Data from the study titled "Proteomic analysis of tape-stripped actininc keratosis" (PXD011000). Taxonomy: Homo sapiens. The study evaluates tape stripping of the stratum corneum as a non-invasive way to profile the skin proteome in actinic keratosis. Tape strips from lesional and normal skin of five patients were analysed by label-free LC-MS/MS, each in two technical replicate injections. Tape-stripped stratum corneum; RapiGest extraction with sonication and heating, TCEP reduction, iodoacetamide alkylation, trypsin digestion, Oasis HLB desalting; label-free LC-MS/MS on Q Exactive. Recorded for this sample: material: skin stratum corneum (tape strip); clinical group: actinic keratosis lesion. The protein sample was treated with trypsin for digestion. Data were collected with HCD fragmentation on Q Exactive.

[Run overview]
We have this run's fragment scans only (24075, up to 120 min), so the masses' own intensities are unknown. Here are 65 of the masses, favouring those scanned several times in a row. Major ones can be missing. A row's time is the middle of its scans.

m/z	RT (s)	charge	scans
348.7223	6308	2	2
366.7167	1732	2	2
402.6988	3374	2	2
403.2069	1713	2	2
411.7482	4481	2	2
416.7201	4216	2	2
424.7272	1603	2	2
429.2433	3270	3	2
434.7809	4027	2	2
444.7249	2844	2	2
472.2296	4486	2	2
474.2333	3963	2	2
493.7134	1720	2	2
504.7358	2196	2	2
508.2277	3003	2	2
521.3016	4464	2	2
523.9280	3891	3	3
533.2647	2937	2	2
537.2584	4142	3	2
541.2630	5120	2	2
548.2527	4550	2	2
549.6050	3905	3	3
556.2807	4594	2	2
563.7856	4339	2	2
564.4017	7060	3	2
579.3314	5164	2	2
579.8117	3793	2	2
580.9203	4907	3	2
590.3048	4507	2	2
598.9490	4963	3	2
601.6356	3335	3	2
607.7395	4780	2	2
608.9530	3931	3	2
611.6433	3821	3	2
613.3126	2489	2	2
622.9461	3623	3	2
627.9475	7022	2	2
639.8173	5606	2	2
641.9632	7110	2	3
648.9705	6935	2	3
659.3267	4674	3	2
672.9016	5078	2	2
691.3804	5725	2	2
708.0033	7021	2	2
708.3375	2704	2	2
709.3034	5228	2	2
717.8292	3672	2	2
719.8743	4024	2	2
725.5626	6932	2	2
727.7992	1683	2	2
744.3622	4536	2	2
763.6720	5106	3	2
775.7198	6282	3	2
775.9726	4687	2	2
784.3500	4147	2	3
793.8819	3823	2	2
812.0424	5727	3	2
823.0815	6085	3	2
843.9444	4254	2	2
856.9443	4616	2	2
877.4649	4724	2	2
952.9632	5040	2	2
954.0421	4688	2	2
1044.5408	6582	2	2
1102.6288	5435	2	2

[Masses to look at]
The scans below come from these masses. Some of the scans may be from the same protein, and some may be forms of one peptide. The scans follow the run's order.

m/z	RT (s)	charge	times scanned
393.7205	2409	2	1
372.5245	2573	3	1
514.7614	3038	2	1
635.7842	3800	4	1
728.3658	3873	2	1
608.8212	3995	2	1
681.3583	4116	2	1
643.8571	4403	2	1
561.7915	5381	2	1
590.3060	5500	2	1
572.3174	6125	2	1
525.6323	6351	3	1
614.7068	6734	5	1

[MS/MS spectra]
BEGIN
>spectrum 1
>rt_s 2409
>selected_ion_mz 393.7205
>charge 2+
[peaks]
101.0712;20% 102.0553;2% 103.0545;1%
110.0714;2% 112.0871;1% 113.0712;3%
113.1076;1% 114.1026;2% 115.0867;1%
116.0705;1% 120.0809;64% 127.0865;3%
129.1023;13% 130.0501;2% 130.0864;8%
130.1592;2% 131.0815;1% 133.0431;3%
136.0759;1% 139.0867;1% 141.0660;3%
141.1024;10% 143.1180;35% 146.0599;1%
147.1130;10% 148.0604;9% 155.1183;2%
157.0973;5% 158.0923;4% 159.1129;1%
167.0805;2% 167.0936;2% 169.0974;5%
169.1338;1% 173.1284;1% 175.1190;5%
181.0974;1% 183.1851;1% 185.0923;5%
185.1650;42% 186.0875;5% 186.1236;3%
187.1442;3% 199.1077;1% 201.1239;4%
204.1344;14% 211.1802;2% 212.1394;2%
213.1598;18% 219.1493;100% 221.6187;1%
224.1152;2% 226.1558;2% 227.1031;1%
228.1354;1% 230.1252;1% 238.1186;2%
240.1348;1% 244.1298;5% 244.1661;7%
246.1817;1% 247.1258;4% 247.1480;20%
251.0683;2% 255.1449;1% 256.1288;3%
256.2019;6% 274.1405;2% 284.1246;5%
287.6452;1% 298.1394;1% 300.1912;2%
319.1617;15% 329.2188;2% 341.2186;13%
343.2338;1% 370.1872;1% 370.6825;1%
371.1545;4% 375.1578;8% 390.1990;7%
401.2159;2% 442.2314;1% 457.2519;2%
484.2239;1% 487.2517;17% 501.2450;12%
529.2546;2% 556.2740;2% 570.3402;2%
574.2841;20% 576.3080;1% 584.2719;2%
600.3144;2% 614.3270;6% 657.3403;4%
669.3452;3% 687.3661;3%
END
Best match: VLSPAD[Carbamidomethyl]K
ID confidence: leaning, 75%
Other possibilities: none of these (doubtful, 25%)
From: Hemoglobin subunit alpha (HBA1, P69905) (or a close relative), if the peptide is right
Annotated peaks:
| m/z | ion |
|---|---|
| 129.10 | y1-H2O |
| 130.09 | y1-NH3 |
| 147.11 | y1 |
| 185.17 | a2 |
| 213.16 | b2 |
| 238.12 | internal-SPA-H2O |
| 244.13 | y4^2 |
| 256.13 | internal-SPA |
| 287.65 | y5^2 |
| 300.19 | b3 |
| 319.16 | y2 |
| 390.20 | y3 |
| 487.25 | y4 |
| 556.27 | y5-H2O |
| 574.28 | y5 |
| 687.37 | y6 |

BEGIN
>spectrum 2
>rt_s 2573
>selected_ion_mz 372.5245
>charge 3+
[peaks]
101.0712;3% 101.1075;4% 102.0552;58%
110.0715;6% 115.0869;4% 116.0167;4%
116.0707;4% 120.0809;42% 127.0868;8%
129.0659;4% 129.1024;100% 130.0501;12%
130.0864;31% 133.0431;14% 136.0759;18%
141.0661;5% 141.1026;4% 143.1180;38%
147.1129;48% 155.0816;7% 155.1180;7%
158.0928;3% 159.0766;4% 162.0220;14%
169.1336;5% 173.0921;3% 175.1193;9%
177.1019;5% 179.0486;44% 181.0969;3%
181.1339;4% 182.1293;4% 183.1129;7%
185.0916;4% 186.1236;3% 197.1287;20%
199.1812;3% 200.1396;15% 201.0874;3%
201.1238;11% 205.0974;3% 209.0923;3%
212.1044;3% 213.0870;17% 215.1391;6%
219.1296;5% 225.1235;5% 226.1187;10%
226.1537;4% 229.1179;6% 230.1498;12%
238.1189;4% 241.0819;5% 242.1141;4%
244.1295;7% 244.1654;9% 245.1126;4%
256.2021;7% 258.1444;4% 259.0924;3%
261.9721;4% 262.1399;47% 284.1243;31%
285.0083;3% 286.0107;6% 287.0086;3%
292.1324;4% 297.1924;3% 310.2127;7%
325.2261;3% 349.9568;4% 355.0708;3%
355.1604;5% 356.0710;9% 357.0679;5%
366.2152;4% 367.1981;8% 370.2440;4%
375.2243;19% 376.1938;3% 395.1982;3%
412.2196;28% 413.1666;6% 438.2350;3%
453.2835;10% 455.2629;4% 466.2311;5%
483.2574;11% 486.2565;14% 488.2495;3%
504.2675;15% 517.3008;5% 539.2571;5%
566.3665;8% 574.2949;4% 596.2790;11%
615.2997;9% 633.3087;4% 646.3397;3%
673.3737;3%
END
Best match: KAPDAEELDK
ID confidence: confident, 99%
From: Carboxypeptidase A4 (CPA4, Q9UI42)
Annotated peaks:
| m/z | ion |
|---|---|
| 101.11 | a1 |
| 102.06 | immonium E |
| 129.10 | y1-H2O |
| 130.09 | y1-NH3 |
| 147.11 | y1 |
| 182.13 | b2-H2O |
| 183.11 | b2-NH3 |
| 200.14 | b2 |
| 244.13 | y2-H2O |
| 245.11 | y2-NH3 |
| 262.14 | y2 |
| 284.12 | internal-APD |
| 297.19 | b3 |
| 355.16 | internal-APDA |
| 375.22 | y3 |
| 412.22 | b4 |
| 413.17 | internal-PDAE |
| 455.26 | a5 |
| 466.23 | b5-NH3 |
| 483.26 | b5 |
| 486.26 | y4-H2O |
| 504.27 | y4 |
| 615.30 | y5-H2O |
| 633.31 | y5 |

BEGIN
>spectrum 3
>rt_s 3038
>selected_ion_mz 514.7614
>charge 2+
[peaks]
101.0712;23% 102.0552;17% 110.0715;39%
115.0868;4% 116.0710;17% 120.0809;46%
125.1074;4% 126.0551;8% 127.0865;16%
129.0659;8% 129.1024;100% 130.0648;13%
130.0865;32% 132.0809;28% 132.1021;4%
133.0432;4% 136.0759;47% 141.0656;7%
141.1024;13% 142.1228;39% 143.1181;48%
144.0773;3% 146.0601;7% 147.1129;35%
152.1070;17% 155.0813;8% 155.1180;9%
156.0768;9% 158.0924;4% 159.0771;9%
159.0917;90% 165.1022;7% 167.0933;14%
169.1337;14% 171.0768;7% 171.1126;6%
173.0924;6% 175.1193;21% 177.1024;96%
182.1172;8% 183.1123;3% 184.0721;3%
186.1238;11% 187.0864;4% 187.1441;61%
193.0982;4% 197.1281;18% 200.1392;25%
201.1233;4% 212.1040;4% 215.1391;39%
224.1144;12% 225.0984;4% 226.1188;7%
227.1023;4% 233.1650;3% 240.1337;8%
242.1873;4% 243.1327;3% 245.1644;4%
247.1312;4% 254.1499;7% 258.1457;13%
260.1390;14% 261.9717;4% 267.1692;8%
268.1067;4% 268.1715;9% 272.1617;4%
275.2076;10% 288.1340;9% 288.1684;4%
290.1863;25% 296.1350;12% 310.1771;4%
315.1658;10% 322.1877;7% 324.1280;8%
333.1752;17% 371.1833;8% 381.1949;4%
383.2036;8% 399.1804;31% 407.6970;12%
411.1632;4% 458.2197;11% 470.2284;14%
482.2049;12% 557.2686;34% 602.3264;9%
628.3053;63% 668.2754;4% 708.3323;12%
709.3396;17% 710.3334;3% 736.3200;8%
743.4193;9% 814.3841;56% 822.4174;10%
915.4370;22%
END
Best match: LTWASHE[Carbamidomethyl]K
ID confidence: leaning, 70%
Other possibilities: LTWASH[Carbamidomethyl]EK (doubtful, 5%); none of these (doubtful, 25%)
From: Protein S100-A9 (S100A9, P06702), if the peptide is right
Annotated peaks under the best match:
| m/z | ion |
|---|---|
| 110.07 | immonium H |
| 129.10 | y1-H2O |
| 130.09 | y1-NH3 |
| 147.11 | y1 |
| 159.09 | immonium W |
| 187.14 | a2 |
| 197.13 | b2-H2O |
| 215.14 | b2 |
| 296.14 | internal-ASH |
| 315.17 | y2-H2O |
| 333.18 | y2 |
| 383.20 | b3-H2O |
| 399.18 | y6-NH3^2 |
| 407.70 | y6^2 |
| 411.16 | internal-SHE[Carbamidomethyl] |
| 458.22 | y7^2 |
| 557.27 | y4 |
| 628.31 | y5 |
| 814.38 | y6 |
| 915.44 | y7 |

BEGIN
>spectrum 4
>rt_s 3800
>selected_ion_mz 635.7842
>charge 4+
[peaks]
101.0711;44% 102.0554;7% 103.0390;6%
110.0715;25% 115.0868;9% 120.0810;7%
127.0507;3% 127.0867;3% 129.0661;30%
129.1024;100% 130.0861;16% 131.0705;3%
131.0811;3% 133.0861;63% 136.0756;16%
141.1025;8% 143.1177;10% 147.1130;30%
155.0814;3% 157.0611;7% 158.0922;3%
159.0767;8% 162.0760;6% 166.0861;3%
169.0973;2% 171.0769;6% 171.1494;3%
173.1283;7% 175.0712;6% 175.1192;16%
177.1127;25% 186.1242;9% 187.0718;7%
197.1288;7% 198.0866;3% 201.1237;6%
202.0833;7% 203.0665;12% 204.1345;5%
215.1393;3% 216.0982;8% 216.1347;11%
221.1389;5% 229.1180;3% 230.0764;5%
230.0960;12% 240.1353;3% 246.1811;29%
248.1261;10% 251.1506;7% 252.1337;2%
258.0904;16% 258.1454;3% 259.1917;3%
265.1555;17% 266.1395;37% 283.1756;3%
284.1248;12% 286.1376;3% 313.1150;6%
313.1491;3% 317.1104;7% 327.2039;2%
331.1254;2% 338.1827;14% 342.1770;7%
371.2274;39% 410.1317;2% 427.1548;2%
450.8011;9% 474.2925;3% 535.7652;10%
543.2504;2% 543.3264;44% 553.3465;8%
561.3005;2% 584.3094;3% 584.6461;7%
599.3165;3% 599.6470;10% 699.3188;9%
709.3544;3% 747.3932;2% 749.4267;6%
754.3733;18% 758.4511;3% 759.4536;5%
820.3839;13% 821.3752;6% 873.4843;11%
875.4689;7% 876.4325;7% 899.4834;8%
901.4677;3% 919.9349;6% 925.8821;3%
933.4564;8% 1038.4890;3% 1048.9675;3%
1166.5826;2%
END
Best match: GASDNPC[Carbamidomethyl]SEVYH[Carbamidomethyl]GPHANSEVEVK
ID confidence: doubtful, 30%
Other possibilities: GASDNPC[Carbamidomethyl]SEVYHGPH[Carbamidomethyl]ANSEVEVK (doubtful, 20%); GASDNPC[Carbamidomethyl]SEVYHGPHANSE[Carbamidomethyl]VEVK (doubtful, 15%); GASDNPC[Carbamidomethyl]SE[Carbamidomethyl]VYHGPHANSEVEVK (doubtful, 5%); none of these (doubtful, 30%)
From: Carboxypeptidase A4 (CPA4, Q9UI42), if the peptide is right
Annotated peaks under the best match:
| m/z | ion |
|---|---|
| 101.07 | a2 |
| 102.06 | immonium E |
| 110.07 | immonium H |
| 129.07 | b2 |
| 129.10 | y1-H2O |
| 130.09 | y1-NH3 |
| 136.08 | immonium Y |
| 147.11 | y1 |
| 198.09 | b3-H2O |
| 216.10 | b3 |
| 246.18 | y2 |
| 313.12 | b4-H2O |
| 317.11 | internal-SDN |
| 331.13 | b4 |
| 427.15 | b5-H2O |
| 474.29 | y4 |
| 699.32 | y18^3 |
| 919.93 | y16^2 |
| 925.88 | b17^2 |
| 1166.58 | y11 |

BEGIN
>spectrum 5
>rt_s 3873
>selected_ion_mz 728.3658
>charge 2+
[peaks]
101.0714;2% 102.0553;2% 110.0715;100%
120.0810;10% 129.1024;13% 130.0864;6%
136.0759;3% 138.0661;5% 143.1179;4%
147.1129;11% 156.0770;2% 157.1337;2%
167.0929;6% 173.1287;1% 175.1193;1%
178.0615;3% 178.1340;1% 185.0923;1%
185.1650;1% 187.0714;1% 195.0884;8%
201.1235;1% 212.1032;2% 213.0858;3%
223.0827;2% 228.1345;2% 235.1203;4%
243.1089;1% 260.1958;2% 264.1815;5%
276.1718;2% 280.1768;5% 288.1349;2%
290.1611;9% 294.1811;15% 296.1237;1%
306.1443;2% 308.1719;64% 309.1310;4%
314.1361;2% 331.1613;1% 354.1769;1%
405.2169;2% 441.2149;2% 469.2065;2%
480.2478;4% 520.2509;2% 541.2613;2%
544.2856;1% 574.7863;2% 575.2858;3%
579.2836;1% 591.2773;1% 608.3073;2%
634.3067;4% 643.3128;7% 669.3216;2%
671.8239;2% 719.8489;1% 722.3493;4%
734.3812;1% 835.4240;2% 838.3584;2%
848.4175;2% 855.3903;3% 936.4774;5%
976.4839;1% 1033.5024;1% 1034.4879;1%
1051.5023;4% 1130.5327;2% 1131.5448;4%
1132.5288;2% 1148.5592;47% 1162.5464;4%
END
Best match: LGHPDTLNQGEFK
ID confidence: confident, 99%
From: Protein S100-A9 (S100A9, P06702)
Annotated peaks:
| m/z | ion |
|---|---|
| 101.07 | immonium Q |
| 102.06 | immonium E |
| 110.07 | immonium H |
| 120.08 | immonium F |
| 129.10 | y1-H2O |
| 130.09 | y1-NH3 |
| 143.12 | a2 |
| 147.11 | y1 |
| 167.09 | internal-GH-CO |
| 185.09 | internal-PD-CO |
| 187.07 | internal-GE |
| 195.09 | internal-GH |
| 213.09 | internal-PD |
| 228.13 | internal-LN |
| 235.12 | internal-HP |
| 243.11 | internal-NQ |
| 276.17 | y2-H2O |
| 280.18 | a3 |
| 290.16 | b3-H2O |
| 294.18 | y2 |
| 296.12 | internal-PDT-H2O |
| 308.17 | b3 |
| 314.14 | internal-PDT |
| 480.25 | y4 |
| 520.25 | b5 |
| 541.26 | internal-PDTLN |
| 574.79 | y10^2 |
| 575.29 | y10^2 13C |
| 591.28 | y5-NH3 |
| 608.31 | y5 |
| 634.31 | y11-H2O^2 |
| 643.31 | y11^2 |
| 669.32 | internal-PDTLNQ |
| 671.82 | y12^2 |
| 719.85 | p-NH3^2 |
| 722.35 | y6 |
| 734.38 | b7 |
| 835.42 | y7 |
| 848.42 | b8 |
| 936.48 | y8 |
| 976.48 | b9 |
| 1033.50 | b10 |
| 1034.49 | y9-NH3 |
| 1051.50 | y9 |
| 1130.53 | y10-H2O |
| 1131.54 | y10-NH3 |
| 1148.56 | y10 |
| 1162.55 | b11 |

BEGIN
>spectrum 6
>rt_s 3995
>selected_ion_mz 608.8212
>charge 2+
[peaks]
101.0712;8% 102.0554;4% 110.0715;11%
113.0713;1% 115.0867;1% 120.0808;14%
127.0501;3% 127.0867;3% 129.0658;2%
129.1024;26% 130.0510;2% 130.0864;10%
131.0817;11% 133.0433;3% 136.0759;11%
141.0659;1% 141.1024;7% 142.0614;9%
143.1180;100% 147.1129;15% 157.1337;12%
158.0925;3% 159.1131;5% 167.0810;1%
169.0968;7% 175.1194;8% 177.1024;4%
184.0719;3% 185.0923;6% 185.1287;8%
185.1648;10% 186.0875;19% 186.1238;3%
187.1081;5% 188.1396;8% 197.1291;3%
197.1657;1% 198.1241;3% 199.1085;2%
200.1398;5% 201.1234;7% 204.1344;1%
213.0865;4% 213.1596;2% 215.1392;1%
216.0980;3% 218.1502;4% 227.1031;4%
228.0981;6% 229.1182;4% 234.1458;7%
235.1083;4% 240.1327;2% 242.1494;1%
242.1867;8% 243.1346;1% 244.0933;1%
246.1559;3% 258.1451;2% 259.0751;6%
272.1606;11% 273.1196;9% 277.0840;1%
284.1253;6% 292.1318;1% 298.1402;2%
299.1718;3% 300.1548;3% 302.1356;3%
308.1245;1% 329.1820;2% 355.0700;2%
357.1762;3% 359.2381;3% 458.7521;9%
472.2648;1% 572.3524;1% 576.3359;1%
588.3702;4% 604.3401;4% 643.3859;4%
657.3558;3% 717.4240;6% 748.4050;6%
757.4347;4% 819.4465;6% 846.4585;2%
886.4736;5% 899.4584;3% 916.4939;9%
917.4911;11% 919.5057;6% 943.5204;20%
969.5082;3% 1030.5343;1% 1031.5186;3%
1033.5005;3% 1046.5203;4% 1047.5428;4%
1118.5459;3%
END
Best match: [Carbamidomethyl]-LEGFHTQISK
ID confidence: leaning, 65%
Other possibilities: none of these (doubtful, 35%)
From: Proteasome activator complex subunit 1 (PSME1, Q06323), if the peptide is right
Annotated peaks:
| m/z | ion |
|---|---|
| 101.07 | immonium Q |
| 102.06 | immonium E |
| 110.07 | immonium H |
| 120.08 | immonium F |
| 129.10 | y1-H2O |
| 130.09 | y1-NH3 |
| 143.12 | a1 |
| 147.11 | y1 |
| 234.15 | y2 |
| 272.16 | a2 |
| 300.15 | b2 |
| 329.18 | a3 |
| 357.18 | b3 |
| 576.34 | y5 |
| 899.46 | y8-H2O |
| 917.49 | y8 |
| 1046.52 | y9 |

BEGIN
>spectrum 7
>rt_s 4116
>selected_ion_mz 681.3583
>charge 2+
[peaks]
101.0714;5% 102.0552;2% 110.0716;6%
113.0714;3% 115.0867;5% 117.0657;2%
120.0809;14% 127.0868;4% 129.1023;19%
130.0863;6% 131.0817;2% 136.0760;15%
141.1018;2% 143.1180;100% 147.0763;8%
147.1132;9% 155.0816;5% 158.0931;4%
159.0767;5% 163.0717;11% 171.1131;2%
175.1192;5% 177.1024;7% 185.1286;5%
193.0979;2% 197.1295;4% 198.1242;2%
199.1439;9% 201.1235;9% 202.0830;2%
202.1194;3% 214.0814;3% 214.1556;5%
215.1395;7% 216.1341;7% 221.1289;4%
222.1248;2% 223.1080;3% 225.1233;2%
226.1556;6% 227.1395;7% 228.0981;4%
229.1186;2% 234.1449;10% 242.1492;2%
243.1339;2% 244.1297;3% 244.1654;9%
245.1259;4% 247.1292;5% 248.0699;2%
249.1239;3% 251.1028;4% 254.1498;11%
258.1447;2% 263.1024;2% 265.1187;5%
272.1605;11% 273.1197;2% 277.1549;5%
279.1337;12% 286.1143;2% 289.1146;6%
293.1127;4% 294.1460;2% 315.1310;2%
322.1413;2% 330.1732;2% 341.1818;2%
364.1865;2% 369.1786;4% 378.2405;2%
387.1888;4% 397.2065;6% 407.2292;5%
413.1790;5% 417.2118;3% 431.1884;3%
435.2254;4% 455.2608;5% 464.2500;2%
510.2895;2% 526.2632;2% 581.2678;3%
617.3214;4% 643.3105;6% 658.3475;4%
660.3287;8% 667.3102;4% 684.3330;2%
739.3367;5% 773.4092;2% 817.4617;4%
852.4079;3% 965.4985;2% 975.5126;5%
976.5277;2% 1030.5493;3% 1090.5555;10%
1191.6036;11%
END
Best match: [Carbamidomethyl]-ITDSAGHILYSK
ID confidence: fairly confident, 90%
From: Transmembrane emp24 domain-containing protein 10 (TMED10, P49755)
Annotated peaks:
| m/z | ion |
|---|---|
| 110.07 | immonium H |
| 129.10 | y1-H2O |
| 130.09 | y1-NH3 |
| 131.08 | internal-SA-CO |
| 136.08 | immonium Y |
| 143.12 | a1 |
| 147.11 | y1 |
| 159.08 | internal-SA |
| 171.11 | b1 |
| 216.13 | y2-H2O |
| 223.11 | internal-YS-CO |
| 234.14 | y2 |
| 244.17 | a2 |
| 251.10 | internal-YS |
| 254.15 | b2-H2O |
| 272.16 | b2 |
| 277.15 | internal-LY |
| 364.19 | internal-LYS |
| 369.18 | b3-H2O |
| 387.19 | b3 |
| 397.21 | y3 |
| 510.29 | y4 |
| 739.34 | b7 |
| 817.46 | y7 |
| 852.41 | b8 |
| 965.50 | b9 |
| 975.51 | y9 |
| 1090.56 | y10 |
| 1191.60 | y11 |

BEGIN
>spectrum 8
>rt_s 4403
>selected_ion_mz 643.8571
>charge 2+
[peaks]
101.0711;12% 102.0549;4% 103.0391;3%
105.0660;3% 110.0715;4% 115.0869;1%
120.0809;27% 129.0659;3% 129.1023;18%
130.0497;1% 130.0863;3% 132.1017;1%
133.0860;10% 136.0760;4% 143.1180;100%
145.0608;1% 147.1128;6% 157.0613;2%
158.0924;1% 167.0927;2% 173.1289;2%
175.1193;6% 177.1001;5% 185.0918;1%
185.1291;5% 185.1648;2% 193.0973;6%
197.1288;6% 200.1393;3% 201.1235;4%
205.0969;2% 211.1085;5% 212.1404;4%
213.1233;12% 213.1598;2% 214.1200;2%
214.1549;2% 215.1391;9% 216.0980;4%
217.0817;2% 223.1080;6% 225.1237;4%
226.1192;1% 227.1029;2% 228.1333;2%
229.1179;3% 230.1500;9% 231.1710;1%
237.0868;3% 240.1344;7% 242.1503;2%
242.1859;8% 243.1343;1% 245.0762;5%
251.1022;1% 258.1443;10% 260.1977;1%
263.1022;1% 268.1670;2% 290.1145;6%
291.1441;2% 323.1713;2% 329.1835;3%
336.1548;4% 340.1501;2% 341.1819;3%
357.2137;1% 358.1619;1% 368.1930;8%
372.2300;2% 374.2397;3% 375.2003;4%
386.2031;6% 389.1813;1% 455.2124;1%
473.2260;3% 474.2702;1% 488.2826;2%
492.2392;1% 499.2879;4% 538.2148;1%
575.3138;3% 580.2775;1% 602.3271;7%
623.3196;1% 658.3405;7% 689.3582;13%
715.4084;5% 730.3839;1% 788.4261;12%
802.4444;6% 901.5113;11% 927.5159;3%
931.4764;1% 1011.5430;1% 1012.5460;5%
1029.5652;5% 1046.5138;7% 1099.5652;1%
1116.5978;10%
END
Best match: [Carbamidomethyl]-LSQLVNSNNLK
ID confidence: fairly confident, 90%
From: Carboxypeptidase A4 (CPA4, Q9UI42)
Annotated peaks:
| m/z | ion |
|---|---|
| 101.07 | immonium Q |
| 129.10 | y1-H2O |
| 130.09 | y1-NH3 |
| 143.12 | a1 |
| 147.11 | y1 |
| 185.16 | internal-LV-CO |
| 200.14 | internal-NL-CO |
| 213.16 | internal-LV |
| 214.12 | internal-VN |
| 214.15 | internal-QL-CO |
| 216.10 | internal-SQ |
| 228.13 | internal-NL |
| 230.15 | a2 |
| 240.13 | b2-H2O |
| 242.15 | internal-QL |
| 242.19 | y2-H2O |
| 258.14 | b2 |
| 260.20 | y2 |
| 329.18 | internal-SQL |
| 357.21 | y3-NH3 |
| 368.19 | b3-H2O |
| 374.24 | y3 |
| 386.20 | b3 |
| 488.28 | y4 |
| 499.29 | b4 |
| 575.31 | y5 |
| 689.36 | y6 |
| 788.43 | y7 |
| 901.51 | y8 |
| 1012.55 | y9-NH3 |
| 1029.57 | y9 |
| 1099.57 | y10-NH3 |
| 1116.60 | y10 |

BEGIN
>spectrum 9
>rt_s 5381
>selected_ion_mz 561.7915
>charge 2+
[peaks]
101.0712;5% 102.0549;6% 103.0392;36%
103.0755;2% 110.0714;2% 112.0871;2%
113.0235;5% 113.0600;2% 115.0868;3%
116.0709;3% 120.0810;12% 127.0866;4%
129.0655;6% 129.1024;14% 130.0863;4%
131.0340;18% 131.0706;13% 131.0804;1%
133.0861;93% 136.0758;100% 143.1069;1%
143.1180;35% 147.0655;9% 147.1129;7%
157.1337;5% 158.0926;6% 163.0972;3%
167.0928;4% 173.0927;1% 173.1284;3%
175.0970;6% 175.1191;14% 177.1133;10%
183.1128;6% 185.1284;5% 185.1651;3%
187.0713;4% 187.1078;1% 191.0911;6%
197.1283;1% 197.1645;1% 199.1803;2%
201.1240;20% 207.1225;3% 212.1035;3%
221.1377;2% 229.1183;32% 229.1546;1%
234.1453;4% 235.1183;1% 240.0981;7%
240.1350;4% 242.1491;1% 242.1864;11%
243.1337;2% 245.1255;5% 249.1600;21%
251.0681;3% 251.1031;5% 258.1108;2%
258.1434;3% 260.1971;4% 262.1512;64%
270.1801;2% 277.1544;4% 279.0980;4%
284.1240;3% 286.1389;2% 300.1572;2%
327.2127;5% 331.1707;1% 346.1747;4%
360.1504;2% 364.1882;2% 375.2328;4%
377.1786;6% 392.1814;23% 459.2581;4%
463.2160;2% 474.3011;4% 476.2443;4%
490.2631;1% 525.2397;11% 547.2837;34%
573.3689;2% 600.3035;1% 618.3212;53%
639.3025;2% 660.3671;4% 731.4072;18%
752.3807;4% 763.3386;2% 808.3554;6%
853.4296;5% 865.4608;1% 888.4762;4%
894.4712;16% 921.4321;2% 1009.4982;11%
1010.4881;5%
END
Best match: IDYIAGLDSR
ID confidence: confident, 99%
From: Adenine phosphoribosyltransferase (APRT, P07741)
Annotated peaks:
| m/z | ion |
|---|---|
| 101.07 | internal-AG-CO |
| 112.09 | immonium R-NH3 |
| 129.07 | internal-AG |
| 136.08 | immonium Y |
| 157.13 | internal-IA-CO |
| 158.09 | y1-NH3 |
| 175.12 | y1 |
| 185.13 | internal-IA |
| 201.12 | a2 |
| 229.12 | b2 |
| 242.15 | internal-IAG |
| 245.13 | y2-NH3 |
| 249.16 | internal-YI-CO |
| 251.10 | internal-DY-CO |
| 262.15 | y2 |
| 277.15 | internal-YI |
| 279.10 | internal-DY |
| 286.14 | internal-GLD |
| 360.15 | y3-NH3 |
| 364.19 | a3 |
| 377.18 | y3 |
| 392.18 | b3 |
| 463.22 | internal-DYIA |
| 490.26 | y4 |
| 547.28 | y5 |
| 618.32 | y6 |
| 731.41 | y7 |
| 894.47 | y8 |
| 1009.50 | y9 |

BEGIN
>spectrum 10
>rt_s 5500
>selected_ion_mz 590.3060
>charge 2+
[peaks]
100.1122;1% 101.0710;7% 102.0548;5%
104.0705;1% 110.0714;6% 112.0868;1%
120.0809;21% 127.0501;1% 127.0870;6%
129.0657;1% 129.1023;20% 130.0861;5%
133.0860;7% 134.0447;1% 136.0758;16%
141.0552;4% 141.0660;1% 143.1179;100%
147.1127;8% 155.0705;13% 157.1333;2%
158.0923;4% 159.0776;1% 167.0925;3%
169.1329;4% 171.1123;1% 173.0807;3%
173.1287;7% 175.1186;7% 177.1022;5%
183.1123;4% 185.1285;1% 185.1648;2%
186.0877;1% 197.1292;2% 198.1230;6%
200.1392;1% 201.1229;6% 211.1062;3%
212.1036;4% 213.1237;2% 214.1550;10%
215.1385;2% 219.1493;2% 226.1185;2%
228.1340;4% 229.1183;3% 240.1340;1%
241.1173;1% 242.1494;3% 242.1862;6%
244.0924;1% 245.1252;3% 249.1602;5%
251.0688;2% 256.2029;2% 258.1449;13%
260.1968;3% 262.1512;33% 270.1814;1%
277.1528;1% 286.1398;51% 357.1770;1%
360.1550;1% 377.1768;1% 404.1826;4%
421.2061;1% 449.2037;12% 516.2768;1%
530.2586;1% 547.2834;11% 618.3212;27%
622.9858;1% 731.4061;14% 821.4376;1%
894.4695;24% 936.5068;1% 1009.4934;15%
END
Relative to scan 9, this peptide measures about 57.03 Da heavier. Shared peaks include scan 9's y1, y2, y3, y5, y6, y7, y8 and y9. Moved by the same mass: scan 9's b2 to 286.14, b3 to 449.20.
Best match: [Carbamidomethyl]-IDYIAGLDSR
ID confidence: fairly confident, 90%
From: Adenine phosphoribosyltransferase (APRT, P07741)
Annotated peaks:
| m/z | ion |
|---|---|
| 101.07 | internal-AG-CO |
| 112.09 | immonium R-NH3 |
| 129.07 | internal-AG |
| 136.08 | immonium Y |
| 143.12 | a1 |
| 157.13 | internal-IA-CO |
| 158.09 | y1-NH3 |
| 171.11 | b1 |
| 175.12 | y1 |
| 185.13 | internal-IA |
| 201.12 | internal-LD-CO |
| 229.12 | internal-LD |
| 242.15 | internal-IAG |
| 245.13 | y2-NH3 |
| 249.16 | internal-YI-CO |
| 258.14 | a2 |
| 262.15 | y2 |
| 277.15 | internal-YI |
| 286.14 | b2 |
| 357.18 | internal-AGLD |
| 360.16 | y3-NH3 |
| 377.18 | y3 |
| 421.21 | a3 |
| 449.20 | b3 |
| 530.26 | y5-NH3 |
| 547.28 | y5 |
| 618.32 | y6 |
| 731.41 | y7 |
| 894.47 | y8 |
| 1009.49 | y9 |

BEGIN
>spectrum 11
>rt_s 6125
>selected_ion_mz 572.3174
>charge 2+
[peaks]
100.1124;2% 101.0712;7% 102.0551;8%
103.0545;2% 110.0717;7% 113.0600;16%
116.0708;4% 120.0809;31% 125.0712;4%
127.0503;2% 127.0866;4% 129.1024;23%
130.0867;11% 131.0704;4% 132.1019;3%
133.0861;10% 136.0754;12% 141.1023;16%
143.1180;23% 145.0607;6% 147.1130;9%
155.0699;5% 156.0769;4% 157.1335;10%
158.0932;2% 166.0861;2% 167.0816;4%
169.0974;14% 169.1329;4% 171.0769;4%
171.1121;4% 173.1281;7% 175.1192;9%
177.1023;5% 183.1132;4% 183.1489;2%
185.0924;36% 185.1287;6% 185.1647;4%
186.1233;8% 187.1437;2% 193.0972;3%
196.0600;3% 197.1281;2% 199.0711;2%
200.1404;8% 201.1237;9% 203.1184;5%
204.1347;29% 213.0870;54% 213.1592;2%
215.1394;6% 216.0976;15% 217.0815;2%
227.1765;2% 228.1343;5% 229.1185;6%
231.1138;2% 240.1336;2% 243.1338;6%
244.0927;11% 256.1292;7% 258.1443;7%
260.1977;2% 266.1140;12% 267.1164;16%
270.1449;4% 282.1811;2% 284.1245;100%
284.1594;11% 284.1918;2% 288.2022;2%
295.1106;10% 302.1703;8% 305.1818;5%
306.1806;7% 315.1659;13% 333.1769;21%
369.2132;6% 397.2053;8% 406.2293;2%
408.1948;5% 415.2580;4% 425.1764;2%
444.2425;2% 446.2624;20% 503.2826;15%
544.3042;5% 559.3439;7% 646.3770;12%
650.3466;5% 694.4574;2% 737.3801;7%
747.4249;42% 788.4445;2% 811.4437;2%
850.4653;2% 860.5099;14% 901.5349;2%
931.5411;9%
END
Best match: DPAITSILE[Carbamidomethyl]K
ID confidence: leaning, 75%
Other possibilities: none of these (doubtful, 25%)
From: Carboxypeptidase A4 (CPA4, Q9UI42), if the peptide is right
Annotated peaks:
| m/z | ion |
|---|---|
| 129.10 | y1-H2O |
| 130.09 | y1-NH3 |
| 141.10 | internal-PA-CO |
| 147.11 | y1 |
| 157.13 | internal-AI-CO |
| 169.10 | internal-PA |
| 173.13 | internal-SI-CO |
| 183.11 | internal-SI-H2O |
| 185.09 | a2 |
| 185.13 | internal-AI |
| 187.14 | internal-IT-CO |
| 197.13 | internal-IT-H2O |
| 201.12 | internal-SI |
| 213.09 | b2 |
| 215.14 | internal-IT |
| 227.18 | internal-IL |
| 256.13 | a3 |
| 266.11 | b3-H2O |
| 282.18 | internal-PAI |
| 284.12 | b3 |
| 284.16 | internal-ITS-H2O |
| 302.17 | internal-ITS |
| 315.17 | y2-H2O |
| 333.18 | y2 |
| 369.21 | a4 |
| 397.21 | b4 |
| 415.26 | internal-ITSI |
| 446.26 | y3 |
| 559.34 | y4 |
| 646.38 | y5 |
| 747.42 | y6 |
| 860.51 | y7 |
| 931.54 | y8 |

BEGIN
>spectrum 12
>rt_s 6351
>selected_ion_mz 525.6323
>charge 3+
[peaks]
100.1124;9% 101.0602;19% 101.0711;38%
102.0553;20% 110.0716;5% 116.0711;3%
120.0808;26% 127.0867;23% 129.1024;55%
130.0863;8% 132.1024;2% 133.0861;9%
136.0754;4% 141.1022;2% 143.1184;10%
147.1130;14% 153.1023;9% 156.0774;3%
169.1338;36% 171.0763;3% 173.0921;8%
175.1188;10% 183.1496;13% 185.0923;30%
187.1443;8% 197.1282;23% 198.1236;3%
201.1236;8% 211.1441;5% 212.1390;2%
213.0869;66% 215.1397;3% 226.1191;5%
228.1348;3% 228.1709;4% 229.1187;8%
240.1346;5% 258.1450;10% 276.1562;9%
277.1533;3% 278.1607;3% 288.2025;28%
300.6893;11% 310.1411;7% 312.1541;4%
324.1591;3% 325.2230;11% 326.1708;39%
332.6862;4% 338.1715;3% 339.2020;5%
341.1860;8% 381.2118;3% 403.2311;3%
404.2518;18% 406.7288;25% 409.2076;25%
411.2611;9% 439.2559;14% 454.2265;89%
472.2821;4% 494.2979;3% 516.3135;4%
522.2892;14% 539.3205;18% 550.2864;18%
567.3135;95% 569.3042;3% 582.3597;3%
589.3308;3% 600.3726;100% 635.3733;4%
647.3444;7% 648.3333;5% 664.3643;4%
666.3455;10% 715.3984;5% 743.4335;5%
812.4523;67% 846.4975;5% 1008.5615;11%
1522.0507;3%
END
Best match: [Carbamidomethyl]-APLDIPVPDPVKEK
ID confidence: leaning, 75%
Other possibilities: none of these (doubtful, 25%)
From: Proteasome activator complex subunit 1 (PSME1, Q06323), if the peptide is right
Annotated peaks:
| m/z | ion |
|---|---|
| 101.07 | a1 |
| 102.06 | immonium E |
| 129.10 | y1-H2O |
| 130.09 | y1-NH3 |
| 147.11 | y1 |
| 169.13 | internal-PV-CO |
| 183.15 | internal-PL-CO |
| 185.09 | internal-PD-CO |
| 197.13 | internal-PV |
| 198.12 | a2 |
| 201.12 | internal-LD-CO |
| 211.14 | internal-PL |
| 213.09 | internal-PD |
| 226.12 | b2 |
| 228.17 | internal-VK |
| 229.12 | internal-LD |
| 258.15 | y2-H2O |
| 276.16 | y2 |
| 300.69 | y5^2 |
| 310.14 | internal-PDP |
| 312.15 | internal-VPD |
| 325.22 | internal-PVK |
| 326.17 | internal-PLD |
| 339.20 | b3 |
| 404.25 | y3 |
| 406.73 | y7^2 |
| 409.21 | internal-PVPD |
| 439.26 | internal-PLDI |
| 454.23 | b4 |
| 539.32 | a5 |
| 567.31 | b5 |
| 582.36 | y5-H2O |
| 600.37 | y5 |
| 635.37 | internal-PLDIPV |
| 664.36 | b6 |
| 666.35 | internal-PDPVKE |
| 715.40 | y6 |
| 812.45 | y7 |
| 1008.56 | y9 |

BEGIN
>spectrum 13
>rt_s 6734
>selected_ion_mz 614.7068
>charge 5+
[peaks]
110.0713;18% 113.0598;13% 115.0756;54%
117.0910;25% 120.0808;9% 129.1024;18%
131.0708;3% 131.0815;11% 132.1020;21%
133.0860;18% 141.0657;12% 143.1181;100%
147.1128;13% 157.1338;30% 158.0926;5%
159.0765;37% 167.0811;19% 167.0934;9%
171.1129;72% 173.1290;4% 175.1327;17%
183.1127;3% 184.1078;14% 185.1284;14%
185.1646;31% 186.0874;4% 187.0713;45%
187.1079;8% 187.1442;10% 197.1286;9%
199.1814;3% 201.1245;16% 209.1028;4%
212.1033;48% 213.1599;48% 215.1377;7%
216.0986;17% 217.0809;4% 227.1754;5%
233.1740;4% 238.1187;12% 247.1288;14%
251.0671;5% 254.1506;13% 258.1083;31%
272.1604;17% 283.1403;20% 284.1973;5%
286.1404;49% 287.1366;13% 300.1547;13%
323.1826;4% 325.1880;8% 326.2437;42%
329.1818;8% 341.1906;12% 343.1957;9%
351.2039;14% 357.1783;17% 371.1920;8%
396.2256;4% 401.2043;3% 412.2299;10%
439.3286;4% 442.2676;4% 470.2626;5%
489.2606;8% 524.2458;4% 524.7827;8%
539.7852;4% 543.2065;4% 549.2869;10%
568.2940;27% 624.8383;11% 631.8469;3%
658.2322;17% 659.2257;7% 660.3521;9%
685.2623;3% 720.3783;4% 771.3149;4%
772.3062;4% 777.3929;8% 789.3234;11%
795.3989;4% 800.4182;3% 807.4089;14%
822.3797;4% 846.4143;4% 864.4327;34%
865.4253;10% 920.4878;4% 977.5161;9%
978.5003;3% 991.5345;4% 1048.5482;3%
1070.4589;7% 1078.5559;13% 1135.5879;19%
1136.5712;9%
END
Best match: unidentified

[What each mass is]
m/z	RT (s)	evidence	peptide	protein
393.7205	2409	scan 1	VLSPAD[Carbamidomethyl]K (uncertain)	HBA1 (or a close relative), if the peptide is right
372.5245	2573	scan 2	KAPDAEELDK	CPA4
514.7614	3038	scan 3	LTWASHE[Carbamidomethyl]K (uncertain)	S100A9, if the peptide is right
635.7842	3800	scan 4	GASDNPC[Carbamidomethyl]SEVYH[Carbamidomethyl]GPHANSEVEVK (only a guess)	CPA4, if the peptide is right
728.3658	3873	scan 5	LGHPDTLNQGEFK	S100A9
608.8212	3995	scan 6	[Carbamidomethyl]-LEGFHTQISK (uncertain)	PSME1, if the peptide is right
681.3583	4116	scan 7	[Carbamidomethyl]-ITDSAGHILYSK	TMED10
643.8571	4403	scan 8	[Carbamidomethyl]-LSQLVNSNNLK	CPA4
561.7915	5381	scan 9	IDYIAGLDSR	APRT
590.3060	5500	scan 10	[Carbamidomethyl]-IDYIAGLDSR	APRT
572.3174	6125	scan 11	DPAITSILE[Carbamidomethyl]K (uncertain)	CPA4, if the peptide is right
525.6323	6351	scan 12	[Carbamidomethyl]-APLDIPVPDPVKEK (uncertain)	PSME1, if the peptide is right
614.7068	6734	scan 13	unlabelled	-

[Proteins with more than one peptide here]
- Scans 2 and 8: 2 peptides of Carboxypeptidase A4 (CPA4, Q9UI42). These scans cover residues 40-50 and 324-333 of its 421 residues. Scans 4 and 11 may belong here too.